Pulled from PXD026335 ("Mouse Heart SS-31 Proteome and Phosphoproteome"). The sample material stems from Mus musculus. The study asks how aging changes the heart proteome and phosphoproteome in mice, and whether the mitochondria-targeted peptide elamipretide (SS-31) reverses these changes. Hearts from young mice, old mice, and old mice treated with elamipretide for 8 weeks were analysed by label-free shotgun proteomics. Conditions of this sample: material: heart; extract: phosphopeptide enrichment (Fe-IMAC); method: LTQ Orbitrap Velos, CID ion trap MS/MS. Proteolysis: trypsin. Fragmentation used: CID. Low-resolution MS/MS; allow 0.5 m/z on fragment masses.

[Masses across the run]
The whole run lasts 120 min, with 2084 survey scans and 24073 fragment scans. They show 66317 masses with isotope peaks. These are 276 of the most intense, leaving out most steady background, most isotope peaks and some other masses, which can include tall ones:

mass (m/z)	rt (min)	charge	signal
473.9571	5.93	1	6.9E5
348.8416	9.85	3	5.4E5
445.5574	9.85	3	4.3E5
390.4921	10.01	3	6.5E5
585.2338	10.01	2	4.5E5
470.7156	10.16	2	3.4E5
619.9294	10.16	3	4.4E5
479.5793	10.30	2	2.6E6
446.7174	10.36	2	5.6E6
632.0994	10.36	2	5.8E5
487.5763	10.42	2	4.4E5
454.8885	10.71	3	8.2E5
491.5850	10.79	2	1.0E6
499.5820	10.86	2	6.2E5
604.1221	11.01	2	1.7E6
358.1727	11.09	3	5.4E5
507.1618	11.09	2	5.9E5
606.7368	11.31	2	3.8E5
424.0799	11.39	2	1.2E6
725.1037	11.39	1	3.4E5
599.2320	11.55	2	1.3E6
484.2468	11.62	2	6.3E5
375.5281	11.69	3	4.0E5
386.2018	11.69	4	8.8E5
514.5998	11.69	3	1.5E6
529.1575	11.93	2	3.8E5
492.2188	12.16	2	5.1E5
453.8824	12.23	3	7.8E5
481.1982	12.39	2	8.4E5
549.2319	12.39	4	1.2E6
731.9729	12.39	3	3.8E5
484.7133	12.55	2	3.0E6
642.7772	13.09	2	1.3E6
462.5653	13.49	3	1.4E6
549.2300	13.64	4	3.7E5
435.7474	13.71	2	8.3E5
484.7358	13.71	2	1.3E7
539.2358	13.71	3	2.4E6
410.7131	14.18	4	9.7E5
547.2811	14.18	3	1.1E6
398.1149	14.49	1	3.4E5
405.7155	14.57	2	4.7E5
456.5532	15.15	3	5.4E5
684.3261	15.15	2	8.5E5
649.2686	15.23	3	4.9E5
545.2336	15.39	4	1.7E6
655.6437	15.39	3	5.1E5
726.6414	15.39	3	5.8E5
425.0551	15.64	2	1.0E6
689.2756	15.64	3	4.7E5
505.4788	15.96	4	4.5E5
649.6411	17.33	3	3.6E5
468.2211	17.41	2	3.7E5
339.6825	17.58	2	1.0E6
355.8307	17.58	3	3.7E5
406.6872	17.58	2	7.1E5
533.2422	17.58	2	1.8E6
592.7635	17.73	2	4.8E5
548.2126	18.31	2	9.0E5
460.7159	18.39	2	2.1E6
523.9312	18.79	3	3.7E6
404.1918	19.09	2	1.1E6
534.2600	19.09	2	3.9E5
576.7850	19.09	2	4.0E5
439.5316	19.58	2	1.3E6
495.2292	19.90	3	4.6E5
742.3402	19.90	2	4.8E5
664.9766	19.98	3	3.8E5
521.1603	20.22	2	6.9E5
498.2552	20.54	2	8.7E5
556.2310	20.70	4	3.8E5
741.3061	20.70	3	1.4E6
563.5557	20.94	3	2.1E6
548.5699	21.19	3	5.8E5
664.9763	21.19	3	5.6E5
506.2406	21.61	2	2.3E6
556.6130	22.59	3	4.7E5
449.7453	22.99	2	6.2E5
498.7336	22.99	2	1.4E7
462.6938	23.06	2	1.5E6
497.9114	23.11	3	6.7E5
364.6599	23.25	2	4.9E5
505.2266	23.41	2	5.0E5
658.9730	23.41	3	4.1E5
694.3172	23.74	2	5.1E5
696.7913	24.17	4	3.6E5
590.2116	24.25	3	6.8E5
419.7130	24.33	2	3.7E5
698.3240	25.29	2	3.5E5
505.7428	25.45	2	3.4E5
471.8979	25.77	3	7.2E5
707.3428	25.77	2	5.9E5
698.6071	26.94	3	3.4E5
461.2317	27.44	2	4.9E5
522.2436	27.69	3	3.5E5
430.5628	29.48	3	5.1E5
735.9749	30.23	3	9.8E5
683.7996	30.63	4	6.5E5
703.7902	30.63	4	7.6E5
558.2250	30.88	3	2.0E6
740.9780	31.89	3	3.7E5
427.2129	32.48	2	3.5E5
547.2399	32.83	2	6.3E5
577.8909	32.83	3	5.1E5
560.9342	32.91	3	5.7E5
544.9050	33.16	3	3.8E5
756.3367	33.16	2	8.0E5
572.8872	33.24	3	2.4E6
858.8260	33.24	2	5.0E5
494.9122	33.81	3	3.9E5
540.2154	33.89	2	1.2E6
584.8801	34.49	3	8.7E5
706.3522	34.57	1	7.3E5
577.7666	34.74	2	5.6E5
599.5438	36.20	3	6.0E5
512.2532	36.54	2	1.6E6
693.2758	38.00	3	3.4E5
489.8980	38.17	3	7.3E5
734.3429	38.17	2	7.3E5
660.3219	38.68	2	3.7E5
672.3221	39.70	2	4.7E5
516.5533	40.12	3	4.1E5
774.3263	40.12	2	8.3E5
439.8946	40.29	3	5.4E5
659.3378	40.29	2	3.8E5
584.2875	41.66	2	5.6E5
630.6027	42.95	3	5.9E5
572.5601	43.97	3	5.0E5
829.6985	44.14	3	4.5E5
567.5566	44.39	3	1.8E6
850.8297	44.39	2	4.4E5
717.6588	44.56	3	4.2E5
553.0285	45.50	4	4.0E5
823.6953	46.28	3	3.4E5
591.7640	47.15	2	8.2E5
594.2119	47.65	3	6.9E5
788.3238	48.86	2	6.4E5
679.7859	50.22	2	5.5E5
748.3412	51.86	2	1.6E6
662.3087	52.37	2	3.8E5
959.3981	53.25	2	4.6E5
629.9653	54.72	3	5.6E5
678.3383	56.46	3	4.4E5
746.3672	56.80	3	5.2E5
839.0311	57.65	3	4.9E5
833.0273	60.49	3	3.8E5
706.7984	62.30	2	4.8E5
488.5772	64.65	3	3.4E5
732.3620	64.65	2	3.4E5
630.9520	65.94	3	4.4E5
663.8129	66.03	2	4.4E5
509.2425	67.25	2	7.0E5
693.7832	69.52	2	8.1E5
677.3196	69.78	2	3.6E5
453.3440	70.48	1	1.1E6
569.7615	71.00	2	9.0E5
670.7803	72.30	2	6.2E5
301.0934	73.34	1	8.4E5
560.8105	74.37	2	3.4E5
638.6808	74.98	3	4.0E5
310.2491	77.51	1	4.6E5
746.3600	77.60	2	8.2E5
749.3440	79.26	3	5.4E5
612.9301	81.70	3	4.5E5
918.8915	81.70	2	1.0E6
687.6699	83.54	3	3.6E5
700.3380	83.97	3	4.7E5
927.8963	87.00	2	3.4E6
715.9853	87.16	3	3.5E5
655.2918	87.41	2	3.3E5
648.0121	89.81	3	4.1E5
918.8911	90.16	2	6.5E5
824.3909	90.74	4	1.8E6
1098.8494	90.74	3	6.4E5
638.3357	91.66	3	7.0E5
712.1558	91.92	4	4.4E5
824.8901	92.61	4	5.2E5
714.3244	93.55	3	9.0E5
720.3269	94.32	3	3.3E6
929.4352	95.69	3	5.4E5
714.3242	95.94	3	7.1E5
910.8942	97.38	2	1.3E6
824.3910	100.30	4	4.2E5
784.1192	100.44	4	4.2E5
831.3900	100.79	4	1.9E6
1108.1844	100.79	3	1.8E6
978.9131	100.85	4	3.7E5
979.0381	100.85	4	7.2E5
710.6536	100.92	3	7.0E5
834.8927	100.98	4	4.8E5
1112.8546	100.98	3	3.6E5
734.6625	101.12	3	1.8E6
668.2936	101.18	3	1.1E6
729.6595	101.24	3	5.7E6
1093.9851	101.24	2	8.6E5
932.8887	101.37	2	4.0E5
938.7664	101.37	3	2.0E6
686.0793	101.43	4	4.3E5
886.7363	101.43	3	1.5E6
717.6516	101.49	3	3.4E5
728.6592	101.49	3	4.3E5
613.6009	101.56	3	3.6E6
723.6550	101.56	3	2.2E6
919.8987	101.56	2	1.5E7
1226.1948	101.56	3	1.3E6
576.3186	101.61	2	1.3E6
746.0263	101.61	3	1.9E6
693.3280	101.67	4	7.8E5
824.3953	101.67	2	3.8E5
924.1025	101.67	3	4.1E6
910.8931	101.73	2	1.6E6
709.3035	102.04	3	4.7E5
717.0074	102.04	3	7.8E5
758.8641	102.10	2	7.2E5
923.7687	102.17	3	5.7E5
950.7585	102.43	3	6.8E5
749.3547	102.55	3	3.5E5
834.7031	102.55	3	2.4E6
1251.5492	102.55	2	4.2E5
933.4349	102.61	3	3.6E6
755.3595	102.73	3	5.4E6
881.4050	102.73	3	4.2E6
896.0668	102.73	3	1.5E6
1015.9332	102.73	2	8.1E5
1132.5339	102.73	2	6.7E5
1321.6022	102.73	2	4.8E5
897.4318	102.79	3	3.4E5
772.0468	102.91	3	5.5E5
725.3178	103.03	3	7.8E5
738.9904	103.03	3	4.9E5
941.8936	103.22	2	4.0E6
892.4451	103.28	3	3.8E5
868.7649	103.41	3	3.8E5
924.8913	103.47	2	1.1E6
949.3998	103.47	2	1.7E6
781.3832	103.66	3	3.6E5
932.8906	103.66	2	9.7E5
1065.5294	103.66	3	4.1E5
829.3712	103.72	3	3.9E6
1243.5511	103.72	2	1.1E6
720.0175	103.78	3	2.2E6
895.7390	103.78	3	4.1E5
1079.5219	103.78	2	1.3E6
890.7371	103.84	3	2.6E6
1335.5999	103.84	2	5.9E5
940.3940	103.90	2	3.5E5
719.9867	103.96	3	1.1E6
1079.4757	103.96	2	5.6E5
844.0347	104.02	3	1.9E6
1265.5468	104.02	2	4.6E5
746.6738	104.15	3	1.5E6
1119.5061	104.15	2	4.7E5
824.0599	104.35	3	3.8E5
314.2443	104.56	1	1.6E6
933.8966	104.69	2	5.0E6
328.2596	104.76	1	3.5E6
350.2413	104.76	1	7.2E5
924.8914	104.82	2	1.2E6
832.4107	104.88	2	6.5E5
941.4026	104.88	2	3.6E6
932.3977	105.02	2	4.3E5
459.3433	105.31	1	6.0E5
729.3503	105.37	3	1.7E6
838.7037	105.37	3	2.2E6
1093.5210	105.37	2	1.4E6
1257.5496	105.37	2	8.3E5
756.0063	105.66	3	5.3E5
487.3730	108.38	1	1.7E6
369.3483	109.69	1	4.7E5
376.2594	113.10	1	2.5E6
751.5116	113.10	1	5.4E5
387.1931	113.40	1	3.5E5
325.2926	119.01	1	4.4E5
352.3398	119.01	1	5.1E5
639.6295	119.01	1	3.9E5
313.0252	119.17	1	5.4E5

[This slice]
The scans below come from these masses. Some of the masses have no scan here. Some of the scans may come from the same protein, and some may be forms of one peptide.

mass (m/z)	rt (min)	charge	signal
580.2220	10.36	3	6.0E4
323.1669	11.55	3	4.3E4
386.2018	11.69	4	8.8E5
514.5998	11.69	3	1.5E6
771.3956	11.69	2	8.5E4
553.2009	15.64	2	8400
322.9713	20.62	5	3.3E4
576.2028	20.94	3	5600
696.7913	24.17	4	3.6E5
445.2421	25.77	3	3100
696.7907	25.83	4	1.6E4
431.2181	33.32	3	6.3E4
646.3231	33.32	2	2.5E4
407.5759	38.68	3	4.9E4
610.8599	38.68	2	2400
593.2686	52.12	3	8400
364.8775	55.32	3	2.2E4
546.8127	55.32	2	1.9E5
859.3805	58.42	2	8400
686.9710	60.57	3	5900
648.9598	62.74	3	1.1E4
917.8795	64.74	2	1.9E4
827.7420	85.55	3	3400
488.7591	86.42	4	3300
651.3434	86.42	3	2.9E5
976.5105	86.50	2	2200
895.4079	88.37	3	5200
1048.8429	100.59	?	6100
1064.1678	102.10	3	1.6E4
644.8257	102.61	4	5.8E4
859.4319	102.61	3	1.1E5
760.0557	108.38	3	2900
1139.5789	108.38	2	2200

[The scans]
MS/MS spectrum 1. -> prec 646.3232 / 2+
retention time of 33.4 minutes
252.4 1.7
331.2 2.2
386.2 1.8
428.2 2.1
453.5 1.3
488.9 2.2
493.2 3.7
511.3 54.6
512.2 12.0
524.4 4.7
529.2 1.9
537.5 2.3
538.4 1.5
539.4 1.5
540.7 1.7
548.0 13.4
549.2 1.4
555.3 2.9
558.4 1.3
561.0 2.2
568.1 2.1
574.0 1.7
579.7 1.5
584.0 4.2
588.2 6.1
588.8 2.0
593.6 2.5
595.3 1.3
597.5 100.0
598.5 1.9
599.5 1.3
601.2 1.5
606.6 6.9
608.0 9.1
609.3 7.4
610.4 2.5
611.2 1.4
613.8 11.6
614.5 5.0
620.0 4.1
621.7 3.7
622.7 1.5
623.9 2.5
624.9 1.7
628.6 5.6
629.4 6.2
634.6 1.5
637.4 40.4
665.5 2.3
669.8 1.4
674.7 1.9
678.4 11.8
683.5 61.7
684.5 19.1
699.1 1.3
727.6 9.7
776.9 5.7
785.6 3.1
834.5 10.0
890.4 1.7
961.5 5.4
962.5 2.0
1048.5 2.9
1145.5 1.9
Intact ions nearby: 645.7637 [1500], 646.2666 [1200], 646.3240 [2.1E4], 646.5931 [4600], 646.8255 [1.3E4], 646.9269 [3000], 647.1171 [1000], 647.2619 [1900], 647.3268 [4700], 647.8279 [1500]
Peak labels: b3 331.2 | b4 428.2 | b10-H3PO4++ 488.9 | b5-H3PO4 511.3 | b5-H3PO4 M+1 512.2 | b11-H3PO4++ 524.4 | precursor-H3PO4++ 597.5 | precursor-H2O++ 637.4 | y7-H2O 665.5 | a6 678.4 | y7 683.5 | y7 M+1 684.5 | y9 961.5 | y9 M+1 962.5 | y10 1048.5
First choice: SRSPT[Phospho]PPSIAAK [95%]
Protein: Titin (Ttn, A2ASS6)

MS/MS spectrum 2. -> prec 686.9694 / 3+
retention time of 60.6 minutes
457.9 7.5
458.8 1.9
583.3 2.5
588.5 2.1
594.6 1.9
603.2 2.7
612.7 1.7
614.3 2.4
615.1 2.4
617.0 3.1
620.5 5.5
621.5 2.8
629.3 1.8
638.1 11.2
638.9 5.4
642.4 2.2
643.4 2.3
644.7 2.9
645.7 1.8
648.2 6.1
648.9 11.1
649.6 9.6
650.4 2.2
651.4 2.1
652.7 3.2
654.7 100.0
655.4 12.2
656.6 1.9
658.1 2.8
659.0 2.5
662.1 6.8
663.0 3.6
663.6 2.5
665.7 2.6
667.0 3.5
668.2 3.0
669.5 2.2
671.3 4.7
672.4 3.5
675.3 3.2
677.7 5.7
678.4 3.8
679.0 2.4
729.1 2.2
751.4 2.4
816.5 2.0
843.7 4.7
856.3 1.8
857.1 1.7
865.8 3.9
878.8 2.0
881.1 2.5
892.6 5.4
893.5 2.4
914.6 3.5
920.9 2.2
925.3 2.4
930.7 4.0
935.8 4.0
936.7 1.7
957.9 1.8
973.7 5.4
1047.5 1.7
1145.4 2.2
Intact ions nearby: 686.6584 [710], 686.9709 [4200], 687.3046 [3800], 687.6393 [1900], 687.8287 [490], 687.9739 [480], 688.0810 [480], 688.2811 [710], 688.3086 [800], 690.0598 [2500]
Peak labels: y15+++ 649.6 | precursor-H3PO4+++ 654.7 | y6 751.4 | b9-H3PO4 1047.5 | b9 1145.4
First choice: LSEYKS[Phospho]ELDYMSKEEK [70%] / LS[Phospho]EYKSELDYMSKEEK [10%]
Localization is not certain.
Protein: Titin (Ttn, A2ASS6), if the peptide is right

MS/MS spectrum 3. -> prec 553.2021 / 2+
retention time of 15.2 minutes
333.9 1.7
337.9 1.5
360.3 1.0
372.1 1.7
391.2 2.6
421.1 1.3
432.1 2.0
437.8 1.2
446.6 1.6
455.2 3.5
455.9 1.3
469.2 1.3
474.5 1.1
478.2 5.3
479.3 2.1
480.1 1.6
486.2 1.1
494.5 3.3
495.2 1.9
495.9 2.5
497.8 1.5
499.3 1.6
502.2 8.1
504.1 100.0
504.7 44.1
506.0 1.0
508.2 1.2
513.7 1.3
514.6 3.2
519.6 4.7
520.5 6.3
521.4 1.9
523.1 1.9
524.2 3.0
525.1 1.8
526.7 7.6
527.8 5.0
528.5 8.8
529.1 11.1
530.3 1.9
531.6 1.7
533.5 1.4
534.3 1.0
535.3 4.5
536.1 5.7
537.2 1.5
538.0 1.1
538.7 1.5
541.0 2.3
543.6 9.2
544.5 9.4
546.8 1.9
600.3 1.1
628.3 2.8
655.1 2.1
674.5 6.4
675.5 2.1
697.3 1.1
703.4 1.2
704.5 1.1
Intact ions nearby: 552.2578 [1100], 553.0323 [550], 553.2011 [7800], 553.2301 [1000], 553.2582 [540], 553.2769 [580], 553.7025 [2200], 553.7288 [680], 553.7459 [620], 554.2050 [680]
Peak labels: y3 391.2 | y4 478.2 | y4 M+1 479.3 | precursor-H3PO4++ 504.1 | b4 529.1 | precursor-H2O++ 544.5 | b5 628.3 | y6 674.5 | y6 M+1 675.5
First choice: S[Phospho]PS[Phospho]PVSSER [99%]
Protein: Titin (Ttn, A2ASS6)

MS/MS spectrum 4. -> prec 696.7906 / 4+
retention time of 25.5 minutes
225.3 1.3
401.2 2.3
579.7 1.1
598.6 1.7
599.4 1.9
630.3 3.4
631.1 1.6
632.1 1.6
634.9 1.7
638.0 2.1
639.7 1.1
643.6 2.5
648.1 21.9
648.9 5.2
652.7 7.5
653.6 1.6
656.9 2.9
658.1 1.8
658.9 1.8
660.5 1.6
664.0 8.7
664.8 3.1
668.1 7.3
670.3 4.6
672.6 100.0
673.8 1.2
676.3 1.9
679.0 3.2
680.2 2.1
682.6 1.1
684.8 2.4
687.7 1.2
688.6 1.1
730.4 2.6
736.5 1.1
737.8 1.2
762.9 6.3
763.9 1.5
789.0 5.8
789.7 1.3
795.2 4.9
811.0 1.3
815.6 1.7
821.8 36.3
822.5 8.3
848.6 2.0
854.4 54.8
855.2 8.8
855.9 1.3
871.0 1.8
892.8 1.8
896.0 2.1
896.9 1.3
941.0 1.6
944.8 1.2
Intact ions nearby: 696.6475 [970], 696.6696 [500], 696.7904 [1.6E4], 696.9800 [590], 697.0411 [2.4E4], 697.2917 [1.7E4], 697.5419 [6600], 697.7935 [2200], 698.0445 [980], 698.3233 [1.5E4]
Peak labels: y3 401.2 | b11-NH3++ 648.1 | precursor-H3PO4++++ 672.6 | y19+++ 821.8 | y20+++ 854.4
First choice: SHPRPAEEYEDDAERRS[Phospho]PT[Phospho]PER [35%] / S[Phospho]HPRPAEEYEDDAERRS[Phospho]PTPER [30%] / SHPRPAEEY[Phospho]EDDAERRS[Phospho]PTPER [20%] / S[Phospho]HPRPAEEYEDDAERRSPT[Phospho]PER [5%]
Localization is not certain.
Protein: Titin (Ttn, A2ASS6)

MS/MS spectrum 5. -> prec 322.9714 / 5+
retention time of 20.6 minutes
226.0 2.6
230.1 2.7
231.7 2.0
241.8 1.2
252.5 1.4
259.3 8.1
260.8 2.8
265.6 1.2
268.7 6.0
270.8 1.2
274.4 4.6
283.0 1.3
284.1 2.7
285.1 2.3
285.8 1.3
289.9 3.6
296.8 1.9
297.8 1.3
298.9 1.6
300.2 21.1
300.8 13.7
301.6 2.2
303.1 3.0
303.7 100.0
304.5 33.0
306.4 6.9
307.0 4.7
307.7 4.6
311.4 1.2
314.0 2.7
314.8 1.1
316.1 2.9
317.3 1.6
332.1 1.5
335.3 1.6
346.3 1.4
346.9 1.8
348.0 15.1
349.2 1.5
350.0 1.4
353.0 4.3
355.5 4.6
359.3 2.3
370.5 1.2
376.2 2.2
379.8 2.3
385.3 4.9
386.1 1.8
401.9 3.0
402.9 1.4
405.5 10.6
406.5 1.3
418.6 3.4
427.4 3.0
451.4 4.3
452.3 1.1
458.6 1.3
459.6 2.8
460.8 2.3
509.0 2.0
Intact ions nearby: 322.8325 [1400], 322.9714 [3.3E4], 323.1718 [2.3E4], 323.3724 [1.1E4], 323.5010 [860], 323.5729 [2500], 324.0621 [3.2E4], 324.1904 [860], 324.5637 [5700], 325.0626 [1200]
Peak labels: precursor-H3PO4^5 303.7 | y6++ 348.0 | y3 359.3 | y7++ 405.5
First choice: RRHS[Phospho]GQDVHVVLK [80%]
Protein: NSFL1 cofactor p47 (Nsfl1c, Q9CZ44), if the peptide is right

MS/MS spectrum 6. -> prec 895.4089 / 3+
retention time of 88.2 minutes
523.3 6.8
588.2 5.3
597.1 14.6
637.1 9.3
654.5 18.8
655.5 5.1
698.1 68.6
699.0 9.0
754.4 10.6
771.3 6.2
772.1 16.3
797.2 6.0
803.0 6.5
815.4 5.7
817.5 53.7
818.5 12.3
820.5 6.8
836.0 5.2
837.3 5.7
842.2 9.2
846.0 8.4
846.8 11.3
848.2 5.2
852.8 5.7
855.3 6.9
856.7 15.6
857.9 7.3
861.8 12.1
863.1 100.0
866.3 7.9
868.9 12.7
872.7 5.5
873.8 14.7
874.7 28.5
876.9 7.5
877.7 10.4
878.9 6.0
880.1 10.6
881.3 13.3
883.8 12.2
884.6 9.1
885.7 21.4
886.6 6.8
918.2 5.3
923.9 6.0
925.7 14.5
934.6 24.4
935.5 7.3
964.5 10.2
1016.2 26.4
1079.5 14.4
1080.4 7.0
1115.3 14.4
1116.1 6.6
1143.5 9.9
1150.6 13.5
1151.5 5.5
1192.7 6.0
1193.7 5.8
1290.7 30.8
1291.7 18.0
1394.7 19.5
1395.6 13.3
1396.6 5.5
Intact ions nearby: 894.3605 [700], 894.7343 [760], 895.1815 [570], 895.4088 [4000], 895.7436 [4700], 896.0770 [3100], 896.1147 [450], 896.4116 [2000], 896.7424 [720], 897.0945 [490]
Peak labels: b10-H3PO4++ 523.3 | b11-H3PO4++ 597.1 | b6 654.5 | b6 M+1 655.5 | y12++ 698.1 | b14-H3PO4++ 754.4 | y7 817.5 | y7 M+1 818.5 | b8-H3PO4 820.5 | precursor-H3PO4+++ 863.1 | b16-H3PO4++ 885.7 | b16-H2O++ 925.7 | y8 964.5 | y17++ 1016.2 | y9 1079.5 | y9 M+1 1080.4 | y19++ 1115.3 | b10 1143.5 | y10 1150.6 | y10 M+1 1151.5 | b11-H3PO4 1192.7 | b11 1290.7 | b11 M+1 1291.7 | y12 1394.7 | y12 M+1 1395.6
First choice: VRAEPTPS[Phospho]PQFPFADM[Oxidation]PPPDTYK [80%] / VRAEPT[Phospho]PSPQFPFADM[Oxidation]PPPDTYK [10%]
Localization is not certain.
Protein: Titin (Ttn, A2ASS6)

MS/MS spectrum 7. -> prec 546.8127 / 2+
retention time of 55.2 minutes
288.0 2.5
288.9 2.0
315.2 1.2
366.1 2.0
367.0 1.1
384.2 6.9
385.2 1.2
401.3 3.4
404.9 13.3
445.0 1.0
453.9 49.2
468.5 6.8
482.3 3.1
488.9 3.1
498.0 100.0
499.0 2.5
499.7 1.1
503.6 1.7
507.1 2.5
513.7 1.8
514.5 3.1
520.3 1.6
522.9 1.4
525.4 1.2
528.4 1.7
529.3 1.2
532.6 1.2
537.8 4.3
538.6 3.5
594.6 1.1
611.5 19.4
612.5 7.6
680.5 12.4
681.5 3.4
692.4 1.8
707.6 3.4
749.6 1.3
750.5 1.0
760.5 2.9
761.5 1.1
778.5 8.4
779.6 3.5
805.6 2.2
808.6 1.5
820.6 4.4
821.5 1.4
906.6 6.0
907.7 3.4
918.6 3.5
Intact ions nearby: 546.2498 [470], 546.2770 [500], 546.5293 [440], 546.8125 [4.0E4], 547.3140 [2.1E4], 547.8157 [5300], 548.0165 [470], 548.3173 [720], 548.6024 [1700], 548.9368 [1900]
Peak labels: y3 401.3 | y7-H3PO4++ 404.9 | y7++ 453.9 | b4 482.3 | precursor-H3PO4++ 498.0 | y4 514.5 | y5 611.5 | y5 M+1 612.5 | y6-H3PO4 680.5 | y6-H3PO4 M+1 681.5 | b7-H3PO4 707.6 | y6-H2O 760.5 | y6 778.5 | y6 M+1 779.6 | b7 805.6 | y7-H3PO4 808.6 | b8-H3PO4 820.6 | b8-H3PO4 M+1 821.5 | y7 906.6 | b8 918.6
First choice: SVKS[Phospho]PLLIR [99%]
Protein: Titin (Ttn, A2ASS6)

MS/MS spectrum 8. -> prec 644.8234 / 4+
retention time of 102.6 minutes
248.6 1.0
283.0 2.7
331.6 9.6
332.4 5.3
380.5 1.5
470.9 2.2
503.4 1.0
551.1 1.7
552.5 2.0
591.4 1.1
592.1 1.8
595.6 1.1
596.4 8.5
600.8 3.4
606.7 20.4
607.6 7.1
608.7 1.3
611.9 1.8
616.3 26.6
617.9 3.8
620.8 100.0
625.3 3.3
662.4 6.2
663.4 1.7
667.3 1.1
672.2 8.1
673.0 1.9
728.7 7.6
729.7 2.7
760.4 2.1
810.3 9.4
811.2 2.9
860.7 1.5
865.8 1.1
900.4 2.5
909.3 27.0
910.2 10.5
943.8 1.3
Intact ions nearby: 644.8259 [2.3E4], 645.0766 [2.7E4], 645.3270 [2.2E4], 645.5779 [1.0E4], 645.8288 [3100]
Peak labels: b5-H3PO4++ 331.6 | y15+++ 606.7 | b9++ 617.9 | precursor-H3PO4++++ 620.8 | b5-H3PO4 662.4 | b5-H3PO4 M+1 663.4 | y11++ 672.2 | y12++ 728.7 | b5 760.4 | y13++ 810.3 | y15++ 909.3
First choice: RRS[Phospho]LS[Phospho]PTYIELMRPVSELIR [85%]
Protein: Titin (Ttn, A2ASS6)

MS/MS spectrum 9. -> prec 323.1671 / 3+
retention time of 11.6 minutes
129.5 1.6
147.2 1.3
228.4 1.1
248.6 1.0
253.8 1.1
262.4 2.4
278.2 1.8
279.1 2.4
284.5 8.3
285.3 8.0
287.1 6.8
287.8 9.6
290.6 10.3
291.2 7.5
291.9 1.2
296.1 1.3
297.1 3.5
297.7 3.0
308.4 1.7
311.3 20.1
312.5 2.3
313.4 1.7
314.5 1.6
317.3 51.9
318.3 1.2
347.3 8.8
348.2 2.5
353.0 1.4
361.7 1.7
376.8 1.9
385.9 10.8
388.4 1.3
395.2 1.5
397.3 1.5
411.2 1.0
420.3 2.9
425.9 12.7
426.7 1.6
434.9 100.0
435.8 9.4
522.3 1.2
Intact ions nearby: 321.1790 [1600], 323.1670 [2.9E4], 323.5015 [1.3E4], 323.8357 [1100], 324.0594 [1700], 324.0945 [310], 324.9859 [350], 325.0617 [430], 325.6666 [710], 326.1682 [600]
Peak labels: b5-H3PO4++ 262.4 | y5++ 287.1 | precursor-H3PO4+++ 290.6 | b3-H3PO4 297.1 | b5++ 311.3 | precursor-H2O+++ 317.3 | y3 347.3 | y7-H3PO4++ 385.9 | y7-H2O++ 425.9 | y7++ 434.9
First choice: VKS[Phospho]PETVK [98%]
Protein: Titin (Ttn, A2ASS6)

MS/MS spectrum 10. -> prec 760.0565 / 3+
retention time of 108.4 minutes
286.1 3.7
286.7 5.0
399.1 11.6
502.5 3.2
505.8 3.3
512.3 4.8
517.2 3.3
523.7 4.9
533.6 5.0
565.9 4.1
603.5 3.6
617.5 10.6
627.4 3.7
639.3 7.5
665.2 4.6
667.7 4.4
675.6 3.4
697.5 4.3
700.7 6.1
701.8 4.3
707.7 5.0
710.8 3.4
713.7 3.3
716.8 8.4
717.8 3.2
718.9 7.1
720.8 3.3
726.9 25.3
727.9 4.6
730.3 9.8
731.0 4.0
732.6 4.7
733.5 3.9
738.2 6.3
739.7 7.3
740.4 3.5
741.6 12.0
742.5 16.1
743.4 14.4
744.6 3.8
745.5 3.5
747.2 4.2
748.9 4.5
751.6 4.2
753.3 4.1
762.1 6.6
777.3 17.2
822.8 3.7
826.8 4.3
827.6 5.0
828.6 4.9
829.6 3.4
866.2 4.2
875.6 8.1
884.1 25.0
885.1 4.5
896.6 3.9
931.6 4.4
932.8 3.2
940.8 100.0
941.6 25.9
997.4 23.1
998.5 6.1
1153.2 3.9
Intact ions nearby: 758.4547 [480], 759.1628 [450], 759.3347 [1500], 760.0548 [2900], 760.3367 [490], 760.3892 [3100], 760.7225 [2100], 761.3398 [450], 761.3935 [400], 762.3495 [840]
Peak labels: b3 286.1 | b4 399.1 | b5 512.3 | y5 617.5 | b6 627.4 | y11++ 639.3 | y6 730.3 | y14++ 777.3 | b8 827.6 | y16++ 884.1 | y17++ 940.8 | y18++ 997.4
First choice: [Formyl]-DAAIIDVTSSFTSLVLDNVNR [85%]
Protein: Titin (Ttn, A2ASS6)

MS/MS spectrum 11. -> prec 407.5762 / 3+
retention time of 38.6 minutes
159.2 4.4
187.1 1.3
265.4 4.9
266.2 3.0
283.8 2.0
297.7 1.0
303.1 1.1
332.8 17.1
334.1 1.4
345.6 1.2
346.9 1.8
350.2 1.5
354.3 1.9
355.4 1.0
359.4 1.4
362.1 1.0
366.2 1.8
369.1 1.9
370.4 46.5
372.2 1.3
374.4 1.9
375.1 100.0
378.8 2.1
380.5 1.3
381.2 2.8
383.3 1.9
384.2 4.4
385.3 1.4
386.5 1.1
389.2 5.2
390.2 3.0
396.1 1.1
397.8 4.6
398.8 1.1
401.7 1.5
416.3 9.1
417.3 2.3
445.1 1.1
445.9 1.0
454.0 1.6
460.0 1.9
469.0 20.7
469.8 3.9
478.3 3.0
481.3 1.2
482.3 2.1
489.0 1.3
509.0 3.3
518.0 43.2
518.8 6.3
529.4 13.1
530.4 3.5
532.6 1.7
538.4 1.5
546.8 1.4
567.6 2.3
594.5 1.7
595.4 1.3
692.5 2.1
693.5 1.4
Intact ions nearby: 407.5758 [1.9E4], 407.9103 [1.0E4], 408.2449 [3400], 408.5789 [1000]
Relative to scan 7, this peptide measures about 128.10 Da heavier. The peaks in common include that scan's b4. Shifted by that mass, divided by the ion's charge: that scan's y3 to 529.4 (y4 here), y7++ to 518.0 (y8++ here).
Peak labels: a2 159.2 | y4++ 265.4 | y6++ 370.4 | precursor-H3PO4+++ 375.1 | b4-H3PO4 384.2 | b4-H3PO4 M+1 385.3 | y3 416.3 | y3 M+1 417.3 | y8-H3PO4++ 469.0 | b4 482.3 | y8++ 518.0 | y4 529.4 | y4 M+1 530.4 | y9++ 567.6 | b6 692.5
First choice: SVKS[Phospho]PLLIRK [99%]
Protein: Titin (Ttn, A2ASS6)

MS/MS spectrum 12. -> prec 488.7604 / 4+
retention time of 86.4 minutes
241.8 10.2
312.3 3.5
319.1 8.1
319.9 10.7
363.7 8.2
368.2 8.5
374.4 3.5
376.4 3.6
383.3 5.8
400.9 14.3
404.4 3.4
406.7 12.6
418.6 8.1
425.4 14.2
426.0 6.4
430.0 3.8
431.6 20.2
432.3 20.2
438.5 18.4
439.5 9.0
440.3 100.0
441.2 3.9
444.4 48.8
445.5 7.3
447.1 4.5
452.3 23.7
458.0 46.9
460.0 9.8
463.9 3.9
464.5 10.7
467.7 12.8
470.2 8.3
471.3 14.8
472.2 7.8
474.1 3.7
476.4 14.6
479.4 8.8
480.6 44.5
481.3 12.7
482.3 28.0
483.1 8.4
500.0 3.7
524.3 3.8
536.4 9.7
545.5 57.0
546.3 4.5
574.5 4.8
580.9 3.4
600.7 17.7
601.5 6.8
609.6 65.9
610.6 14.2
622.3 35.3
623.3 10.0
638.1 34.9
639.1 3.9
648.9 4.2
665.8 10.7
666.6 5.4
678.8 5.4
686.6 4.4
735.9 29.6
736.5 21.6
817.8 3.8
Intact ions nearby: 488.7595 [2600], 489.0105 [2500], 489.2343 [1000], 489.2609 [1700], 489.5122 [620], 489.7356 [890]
Peak labels: y4++ 241.8 | y3 319.1 | b6++ 368.2 | b7-H3PO4++ 383.3 | b7++ 432.3 | y11+++ 444.4 | y8++ 452.3 | b11+++ 458.0 | precursor-H3PO4++++ 464.5 | b8-H3PO4++ 476.4 | y4 482.3 | y4 M+1 483.1 | b5-H3PO4 524.3 | y9++ 545.5 | y10++ 609.6 | b5 622.3 | b5 M+1 623.3 | b10++ 638.1 | y11++ 665.8 | b12++ 735.9 | b13++ 817.8
First choice: KNS[Phospho]LVLQWKPPVYSGR [99%]
Protein: Myomesin-1 (Myom1, Q62234)

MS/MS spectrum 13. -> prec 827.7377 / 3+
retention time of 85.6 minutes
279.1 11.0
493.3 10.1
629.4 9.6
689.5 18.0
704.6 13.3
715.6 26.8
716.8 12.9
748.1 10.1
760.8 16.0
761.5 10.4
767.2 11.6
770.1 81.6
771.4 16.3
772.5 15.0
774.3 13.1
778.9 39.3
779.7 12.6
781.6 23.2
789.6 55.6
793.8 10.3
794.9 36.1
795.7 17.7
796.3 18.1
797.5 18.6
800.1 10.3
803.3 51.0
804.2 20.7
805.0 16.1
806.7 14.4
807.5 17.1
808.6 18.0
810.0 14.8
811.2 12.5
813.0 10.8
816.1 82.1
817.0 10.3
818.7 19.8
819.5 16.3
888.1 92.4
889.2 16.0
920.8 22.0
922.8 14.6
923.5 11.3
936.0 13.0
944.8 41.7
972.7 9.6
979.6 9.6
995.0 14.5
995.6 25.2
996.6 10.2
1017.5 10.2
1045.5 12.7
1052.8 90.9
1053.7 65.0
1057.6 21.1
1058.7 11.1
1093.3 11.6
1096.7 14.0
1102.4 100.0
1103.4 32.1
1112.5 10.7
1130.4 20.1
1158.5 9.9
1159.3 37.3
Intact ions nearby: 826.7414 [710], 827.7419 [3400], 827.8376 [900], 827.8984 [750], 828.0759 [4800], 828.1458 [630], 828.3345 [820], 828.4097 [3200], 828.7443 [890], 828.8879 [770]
Peak labels: b4 493.3 | y12++ 629.4 | b6-H2O or y7-NH3 689.5 | y14++ 715.6 | b14++ 781.6 | y8 807.5 | y17++ 888.1 | y9 920.8 | y18++ 944.8 | b9 or y20++ 1052.8 | y10 1057.6 | y10 M+1 1058.7 | y21++ 1102.4
First choice: [Formyl]-HLVDTISEEGDTVHLTSSISNAK [80%]
Protein: Titin (Ttn, A2ASS6), if the peptide is right

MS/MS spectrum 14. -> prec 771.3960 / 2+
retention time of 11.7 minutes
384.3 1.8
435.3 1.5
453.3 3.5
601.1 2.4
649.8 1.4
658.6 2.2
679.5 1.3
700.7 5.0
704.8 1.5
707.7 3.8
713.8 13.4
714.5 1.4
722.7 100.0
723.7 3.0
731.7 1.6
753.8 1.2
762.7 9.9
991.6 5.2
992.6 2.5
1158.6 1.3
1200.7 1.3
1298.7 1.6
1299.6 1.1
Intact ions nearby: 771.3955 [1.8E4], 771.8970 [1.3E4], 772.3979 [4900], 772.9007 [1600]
Peak labels: b3 384.3 | b4-H3PO4 453.3 | b11-H3PO4++ 601.1 | b6-H3PO4 679.5 | precursor-H3PO4++ 722.7 | precursor-H2O++ 762.7 | y9 991.6 | y9 M+1 992.6 | b11-H3PO4 1200.7 | b11 1298.7 | b11 M+1 1299.6
First choice: RVKS[Phospho]PEPVTSHPK [90%]
Protein: Titin (Ttn, A2ASS6)

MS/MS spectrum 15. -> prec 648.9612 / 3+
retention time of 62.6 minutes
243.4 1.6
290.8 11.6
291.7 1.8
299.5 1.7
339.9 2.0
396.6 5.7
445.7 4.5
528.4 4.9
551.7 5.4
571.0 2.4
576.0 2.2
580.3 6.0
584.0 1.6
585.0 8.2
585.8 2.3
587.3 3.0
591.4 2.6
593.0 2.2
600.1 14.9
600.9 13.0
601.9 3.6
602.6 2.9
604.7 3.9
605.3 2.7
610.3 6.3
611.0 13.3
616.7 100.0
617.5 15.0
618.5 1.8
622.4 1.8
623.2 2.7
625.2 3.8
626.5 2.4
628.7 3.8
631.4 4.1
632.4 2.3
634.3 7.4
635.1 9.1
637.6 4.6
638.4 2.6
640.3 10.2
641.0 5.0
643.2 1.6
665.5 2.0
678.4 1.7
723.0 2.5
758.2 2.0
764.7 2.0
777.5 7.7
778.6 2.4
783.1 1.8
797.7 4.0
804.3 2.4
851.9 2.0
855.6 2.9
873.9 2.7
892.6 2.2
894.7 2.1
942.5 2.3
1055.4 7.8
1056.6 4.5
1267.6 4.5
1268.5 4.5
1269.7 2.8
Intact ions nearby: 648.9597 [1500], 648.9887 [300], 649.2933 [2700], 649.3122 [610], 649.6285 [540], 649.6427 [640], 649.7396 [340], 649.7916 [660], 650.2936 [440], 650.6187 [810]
Peak labels: b5-H3PO4++ 290.8 | b7-H3PO4++ 396.6 | b7++ 445.7 | y7++ 528.4 | b5-H3PO4 580.3 | b9++ 585.0 | precursor-H3PO4+++ 616.7 | y9++ 634.3 | b11++ 723.0 | y5 777.5 | y5 M+1 778.6 | b12++ 804.3 | y6 892.6 | y7 1055.4 | y7 M+1 1056.6 | y9 1267.6
First choice: RRTPS[Phospho]PDYDLYYYR [95%]
Protein: Titin (Ttn, A2ASS6)

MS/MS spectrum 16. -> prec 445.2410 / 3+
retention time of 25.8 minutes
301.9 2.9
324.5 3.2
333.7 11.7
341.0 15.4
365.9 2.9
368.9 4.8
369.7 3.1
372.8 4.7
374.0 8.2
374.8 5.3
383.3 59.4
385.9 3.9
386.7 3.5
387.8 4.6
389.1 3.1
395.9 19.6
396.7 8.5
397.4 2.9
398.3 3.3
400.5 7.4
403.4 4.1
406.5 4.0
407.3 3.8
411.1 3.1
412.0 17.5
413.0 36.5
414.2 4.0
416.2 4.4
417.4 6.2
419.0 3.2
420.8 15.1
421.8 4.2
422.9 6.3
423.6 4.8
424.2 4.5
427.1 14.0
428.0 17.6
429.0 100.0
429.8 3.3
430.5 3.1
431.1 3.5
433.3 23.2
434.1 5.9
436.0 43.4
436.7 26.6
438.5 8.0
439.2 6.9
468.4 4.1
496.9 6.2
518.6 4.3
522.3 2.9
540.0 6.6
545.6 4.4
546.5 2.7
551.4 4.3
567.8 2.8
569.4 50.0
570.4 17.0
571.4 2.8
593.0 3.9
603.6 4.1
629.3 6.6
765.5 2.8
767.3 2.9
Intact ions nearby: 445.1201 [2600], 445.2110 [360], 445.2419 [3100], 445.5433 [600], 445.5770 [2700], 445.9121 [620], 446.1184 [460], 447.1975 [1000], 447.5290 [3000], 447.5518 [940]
Peak labels: b6++ 333.7 | y7++ or b7++ 383.3 | y5 or b5 569.4
First choice: [Formyl]-VKSPEPVTSHPK [85%]
Protein: Titin (Ttn, A2ASS6)

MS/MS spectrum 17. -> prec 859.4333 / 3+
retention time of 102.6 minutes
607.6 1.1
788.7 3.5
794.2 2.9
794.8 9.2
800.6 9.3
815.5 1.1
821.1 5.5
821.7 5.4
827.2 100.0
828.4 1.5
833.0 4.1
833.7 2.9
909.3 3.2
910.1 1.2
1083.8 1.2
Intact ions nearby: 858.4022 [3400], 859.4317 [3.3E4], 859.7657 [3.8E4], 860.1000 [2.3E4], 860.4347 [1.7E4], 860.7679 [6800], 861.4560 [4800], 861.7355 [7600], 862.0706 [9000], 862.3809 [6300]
Peak labels: precursor-H3PO4+++ 827.2 | b13-H3PO4++ 833.7 | y15++ 909.3
First choice: RRS[Phospho]LS[Phospho]PTYIELMRPVSELIR [30%] / RRSLS[Phospho]PTYIELMRPVS[Phospho]ELIR [10%] / RRSLS[Phospho]PT[Phospho]YIELMRPVSELIR [5%]
Localization is not certain.
Protein: Titin (Ttn, A2ASS6), if the peptide is right

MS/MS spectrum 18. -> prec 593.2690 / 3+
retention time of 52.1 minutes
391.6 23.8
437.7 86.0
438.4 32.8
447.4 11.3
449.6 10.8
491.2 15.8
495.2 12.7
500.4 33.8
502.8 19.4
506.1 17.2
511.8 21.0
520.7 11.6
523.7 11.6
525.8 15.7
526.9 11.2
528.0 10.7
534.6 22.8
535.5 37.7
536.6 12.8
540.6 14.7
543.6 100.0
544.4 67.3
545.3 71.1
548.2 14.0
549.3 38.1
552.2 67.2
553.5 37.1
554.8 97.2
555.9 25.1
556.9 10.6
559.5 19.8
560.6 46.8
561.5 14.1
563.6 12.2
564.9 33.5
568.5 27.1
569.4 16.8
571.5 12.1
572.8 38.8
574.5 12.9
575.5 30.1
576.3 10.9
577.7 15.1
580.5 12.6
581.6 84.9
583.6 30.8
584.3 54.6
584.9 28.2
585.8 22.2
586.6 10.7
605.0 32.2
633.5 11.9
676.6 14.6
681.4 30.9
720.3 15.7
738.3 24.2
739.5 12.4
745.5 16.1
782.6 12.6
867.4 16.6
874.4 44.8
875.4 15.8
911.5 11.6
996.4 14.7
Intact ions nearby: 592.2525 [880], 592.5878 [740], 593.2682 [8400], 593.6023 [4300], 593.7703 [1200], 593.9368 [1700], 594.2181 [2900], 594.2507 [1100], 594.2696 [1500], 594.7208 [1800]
Peak labels: y7++ 391.6 | y4 495.2 | b9-H3PO4++ 500.4 | y9++ 520.7 | b9++ 549.3 | y5 552.2 | precursor-H3PO4+++ 560.6 | b10-H3PO4++ 564.9 | y6 681.4 | b6 738.3 | b7 867.4 | y8 911.5 | b8 996.4
First choice: KLS[Phospho]ETVEETEGNSFK [75%] / KLSET[Phospho]VEETEGNSFK [15%]
Localization is not certain.
Protein: Titin (Ttn, A2ASS6)

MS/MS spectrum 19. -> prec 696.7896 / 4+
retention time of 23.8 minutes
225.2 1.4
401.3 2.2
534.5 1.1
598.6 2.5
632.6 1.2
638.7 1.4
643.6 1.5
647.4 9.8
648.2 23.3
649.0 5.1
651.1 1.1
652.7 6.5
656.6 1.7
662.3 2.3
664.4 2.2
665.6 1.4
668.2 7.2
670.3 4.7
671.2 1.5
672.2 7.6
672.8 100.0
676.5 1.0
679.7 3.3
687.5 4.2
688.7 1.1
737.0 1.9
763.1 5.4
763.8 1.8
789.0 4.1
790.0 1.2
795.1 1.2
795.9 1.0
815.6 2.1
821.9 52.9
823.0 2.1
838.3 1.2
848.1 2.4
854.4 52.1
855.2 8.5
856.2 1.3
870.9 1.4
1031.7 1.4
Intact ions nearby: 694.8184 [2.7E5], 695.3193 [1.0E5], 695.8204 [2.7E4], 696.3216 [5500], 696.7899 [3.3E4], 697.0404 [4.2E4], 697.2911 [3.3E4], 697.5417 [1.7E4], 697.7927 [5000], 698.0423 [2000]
Peak labels: y3 401.3 | b11-H3PO4++ 647.4 | y11-H3PO4++ 648.2 | y6-H3PO4 668.2
First choice: S[Phospho]HPRPAEEYEDDAERRS[Phospho]PTPER [35%] / SHPRPAEEYEDDAERRS[Phospho]PT[Phospho]PER [25%] / S[Phospho]HPRPAEEYEDDAERRSPT[Phospho]PER [20%]
Localization is not certain.
Protein: Titin (Ttn, A2ASS6)

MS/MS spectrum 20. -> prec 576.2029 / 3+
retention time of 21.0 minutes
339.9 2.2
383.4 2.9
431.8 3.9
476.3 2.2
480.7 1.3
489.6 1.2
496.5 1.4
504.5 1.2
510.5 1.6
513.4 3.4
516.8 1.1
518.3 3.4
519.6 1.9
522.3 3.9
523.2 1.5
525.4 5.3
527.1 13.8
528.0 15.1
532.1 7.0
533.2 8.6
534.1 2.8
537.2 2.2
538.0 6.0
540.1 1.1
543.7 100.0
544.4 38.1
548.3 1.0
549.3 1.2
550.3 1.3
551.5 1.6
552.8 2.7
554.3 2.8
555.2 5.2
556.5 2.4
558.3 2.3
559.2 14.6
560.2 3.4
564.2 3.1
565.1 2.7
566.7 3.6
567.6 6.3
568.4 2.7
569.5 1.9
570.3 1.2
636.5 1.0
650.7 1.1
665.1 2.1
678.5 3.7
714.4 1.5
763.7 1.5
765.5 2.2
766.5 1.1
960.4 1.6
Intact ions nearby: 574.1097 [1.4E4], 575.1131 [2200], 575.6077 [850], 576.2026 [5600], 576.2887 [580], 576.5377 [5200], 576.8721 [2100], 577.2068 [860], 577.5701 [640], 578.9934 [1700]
Peak labels: nothing assigned
First choice: no reliable match

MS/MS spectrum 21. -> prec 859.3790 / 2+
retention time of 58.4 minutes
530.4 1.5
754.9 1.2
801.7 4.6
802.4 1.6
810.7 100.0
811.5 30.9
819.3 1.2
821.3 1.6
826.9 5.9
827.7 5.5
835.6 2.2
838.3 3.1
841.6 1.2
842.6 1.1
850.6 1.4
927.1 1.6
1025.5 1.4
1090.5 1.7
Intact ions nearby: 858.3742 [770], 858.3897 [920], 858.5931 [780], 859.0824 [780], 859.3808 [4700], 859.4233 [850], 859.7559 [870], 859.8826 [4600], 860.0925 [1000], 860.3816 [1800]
Peak labels: b5-H3PO4 530.4 | precursor-H3PO4++ 810.7
First choice: [Gln->pyro-Glu]-QVHIS[Phospho]GIRDSEEER [50%] / [Gln->pyro-Glu]-QVHISGIRDS[Phospho]EEER [10%]
Localization is not certain.
Protein: Myomesin-1 (Myom1, Q62234), if the peptide is right

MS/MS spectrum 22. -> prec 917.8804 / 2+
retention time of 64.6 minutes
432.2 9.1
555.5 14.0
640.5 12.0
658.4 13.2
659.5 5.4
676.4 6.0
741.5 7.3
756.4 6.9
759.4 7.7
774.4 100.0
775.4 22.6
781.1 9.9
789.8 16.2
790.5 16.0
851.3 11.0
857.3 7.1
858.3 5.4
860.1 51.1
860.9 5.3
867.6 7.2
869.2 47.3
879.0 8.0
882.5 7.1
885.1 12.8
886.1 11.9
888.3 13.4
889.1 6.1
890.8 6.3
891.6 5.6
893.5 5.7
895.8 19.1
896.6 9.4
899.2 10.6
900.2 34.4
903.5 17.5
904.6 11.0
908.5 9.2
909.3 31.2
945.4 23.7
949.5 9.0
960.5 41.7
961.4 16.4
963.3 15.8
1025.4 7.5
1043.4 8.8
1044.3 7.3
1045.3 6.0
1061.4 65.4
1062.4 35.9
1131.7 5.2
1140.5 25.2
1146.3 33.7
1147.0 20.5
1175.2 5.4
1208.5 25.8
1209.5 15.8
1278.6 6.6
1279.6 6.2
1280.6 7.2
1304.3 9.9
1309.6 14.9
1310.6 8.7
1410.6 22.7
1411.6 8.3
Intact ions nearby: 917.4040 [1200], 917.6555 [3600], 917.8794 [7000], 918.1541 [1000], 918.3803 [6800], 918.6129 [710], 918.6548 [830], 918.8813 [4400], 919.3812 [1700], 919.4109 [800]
Peak labels: y3 432.2 | b7-H3PO4 676.4 | y6 or b7 774.4 | y14-H3PO4++ 789.8 | b8-H2O 857.3 | precursor-H3PO4++ 869.2 | y15++ 882.5 | y7 903.5 | y7 M+1 904.6 | precursor-H2O++ 909.3 | y8 960.5 | y8 M+1 961.4 | b10-H2O or y9-H2O 1043.4 | y9 1061.4 | y9 M+1 1062.4 | b11-H2O 1140.5 | y10 1208.5 | y10 M+1 1209.5 | y11 1309.6 | y11 M+1 1310.6 | y12 1410.6 | y12 M+1 1411.6
First choice: ASS[Phospho]VTTFTGEPNMC[Carbamidomethyl]PR [70%] / AS[Phospho]SVTTFTGEPNMC[Carbamidomethyl]PR [25%]
Localization is not certain.
Protein: Cysteine-rich protein 2 (Crip2, Q9DCT8)

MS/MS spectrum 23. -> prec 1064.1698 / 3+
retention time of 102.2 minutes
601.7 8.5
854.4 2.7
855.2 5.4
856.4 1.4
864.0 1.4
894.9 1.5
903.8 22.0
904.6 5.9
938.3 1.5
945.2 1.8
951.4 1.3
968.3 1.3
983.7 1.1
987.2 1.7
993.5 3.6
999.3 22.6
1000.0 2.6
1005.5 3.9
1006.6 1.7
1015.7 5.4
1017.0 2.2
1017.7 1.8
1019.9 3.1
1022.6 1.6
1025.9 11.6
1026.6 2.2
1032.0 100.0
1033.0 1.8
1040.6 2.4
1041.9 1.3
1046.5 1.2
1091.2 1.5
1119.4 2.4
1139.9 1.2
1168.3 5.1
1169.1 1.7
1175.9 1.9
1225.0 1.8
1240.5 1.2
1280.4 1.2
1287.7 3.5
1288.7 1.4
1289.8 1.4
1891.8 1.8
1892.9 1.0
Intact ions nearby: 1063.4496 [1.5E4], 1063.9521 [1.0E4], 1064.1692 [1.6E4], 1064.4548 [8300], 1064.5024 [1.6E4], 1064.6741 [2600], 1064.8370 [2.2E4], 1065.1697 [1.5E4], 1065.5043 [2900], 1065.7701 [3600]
Peak labels: y10++ 601.7 | y14++ 855.2 | y15++ 903.8 | y18-H3PO4++ 1017.0 | y26+++ 1026.6 | y20++ 1168.3 | b12-H3PO4 1287.7 | b12-H3PO4 M+1 1288.7 | b17-H3PO4 1891.8 | b17-H3PO4 M+1 1892.9
First choice: LEEELELGFSAS[Phospho]PPSRS[Phospho]PPRFELSSLR [50%] / LEEELELGFSAS[Phospho]PPS[Phospho]RSPPRFELSSLR [20%] / LEEELELGFSAS[Phospho]PPSRSPPRFELSS[Phospho]LR [10%] / LEEELELGFSAS[Phospho]PPSRSPPRFELS[Phospho]SLR [5%]
Localization is not certain.
Protein: Titin (Ttn, A2ASS6)

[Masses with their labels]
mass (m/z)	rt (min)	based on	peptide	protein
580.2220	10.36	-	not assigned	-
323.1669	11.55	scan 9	VKS[Phospho]PETVK	Ttn
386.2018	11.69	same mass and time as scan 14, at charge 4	RVKS[Phospho]PEPVTSHPK	Ttn
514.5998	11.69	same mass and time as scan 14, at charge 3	RVKS[Phospho]PEPVTSHPK	Ttn
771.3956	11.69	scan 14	RVKS[Phospho]PEPVTSHPK	Ttn
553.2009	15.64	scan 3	S[Phospho]PS[Phospho]PVSSER	Ttn
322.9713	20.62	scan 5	RRHS[Phospho]GQDVHVVLK (uncertain)	Nsfl1c, if the peptide is right
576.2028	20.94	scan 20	not assigned	-
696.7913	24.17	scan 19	S[Phospho]HPRPAEEYEDDAERRS[Phospho]PTPER (site uncertain)	Ttn
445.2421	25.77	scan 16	[Formyl]-VKSPEPVTSHPK	Ttn
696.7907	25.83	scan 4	SHPRPAEEYEDDAERRS[Phospho]PT[Phospho]PER (site uncertain)	Ttn
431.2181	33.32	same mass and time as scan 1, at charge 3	SRSPT[Phospho]PPSIAAK	Ttn
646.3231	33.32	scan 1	SRSPT[Phospho]PPSIAAK	Ttn
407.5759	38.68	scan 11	SVKS[Phospho]PLLIRK	Ttn
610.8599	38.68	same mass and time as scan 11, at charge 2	SVKS[Phospho]PLLIRK	Ttn
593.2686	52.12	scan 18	KLS[Phospho]ETVEETEGNSFK (site uncertain)	Ttn
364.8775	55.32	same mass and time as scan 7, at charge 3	SVKS[Phospho]PLLIR	Ttn
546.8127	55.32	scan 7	SVKS[Phospho]PLLIR	Ttn
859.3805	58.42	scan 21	[Gln->pyro-Glu]-QVHIS[Phospho]GIRDSEEER (only a guess)	Myom1, if the peptide is right
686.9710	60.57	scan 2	LSEYKS[Phospho]ELDYMSKEEK (uncertain)	Ttn, if the peptide is right
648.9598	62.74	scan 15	RRTPS[Phospho]PDYDLYYYR	Ttn
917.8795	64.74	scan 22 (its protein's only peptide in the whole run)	ASS[Phospho]VTTFTGEPNMC[Carbamidomethyl]PR (site uncertain)	Crip2 (rests on one peptide)
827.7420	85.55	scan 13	[Formyl]-HLVDTISEEGDTVHLTSSISNAK (uncertain)	Ttn, if the peptide is right
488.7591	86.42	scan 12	KNS[Phospho]LVLQWKPPVYSGR	Myom1
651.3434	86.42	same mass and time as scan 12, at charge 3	KNS[Phospho]LVLQWKPPVYSGR	Myom1
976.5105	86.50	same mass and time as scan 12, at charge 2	KNS[Phospho]LVLQWKPPVYSGR	Myom1
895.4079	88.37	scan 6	VRAEPTPS[Phospho]PQFPFADM[Oxidation]PPPDTYK (site uncertain)	Ttn
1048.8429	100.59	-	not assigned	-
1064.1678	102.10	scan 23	LEEELELGFSAS[Phospho]PPSRS[Phospho]PPRFELSSLR (site uncertain)	Ttn
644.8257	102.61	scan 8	RRS[Phospho]LS[Phospho]PTYIELMRPVSELIR	Ttn
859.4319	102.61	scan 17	RRS[Phospho]LS[Phospho]PTYIELMRPVSELIR (only a guess)	Ttn, if the peptide is right
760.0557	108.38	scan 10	[Formyl]-DAAIIDVTSSFTSLVLDNVNR	Ttn
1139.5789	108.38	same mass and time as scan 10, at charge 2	[Formyl]-DAAIIDVTSSFTSLVLDNVNR	Ttn

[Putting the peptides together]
- Scans 1, 3, 4, 6, 7, 8, 9, 10, 11, 14, 15, 16, 18, 19 and 23: 14 peptides of Titin (Ttn, A2ASS6). These scans cover residues 262-273, 319-328, 872-894, 9142-9156, 24774-24794, 33857-33870, 33904-33930, 34061-34102, 34107-34115, 34462-34469 and 34473-34485 of its 35213 residues. Scans 2, 13 and 17 may belong here too.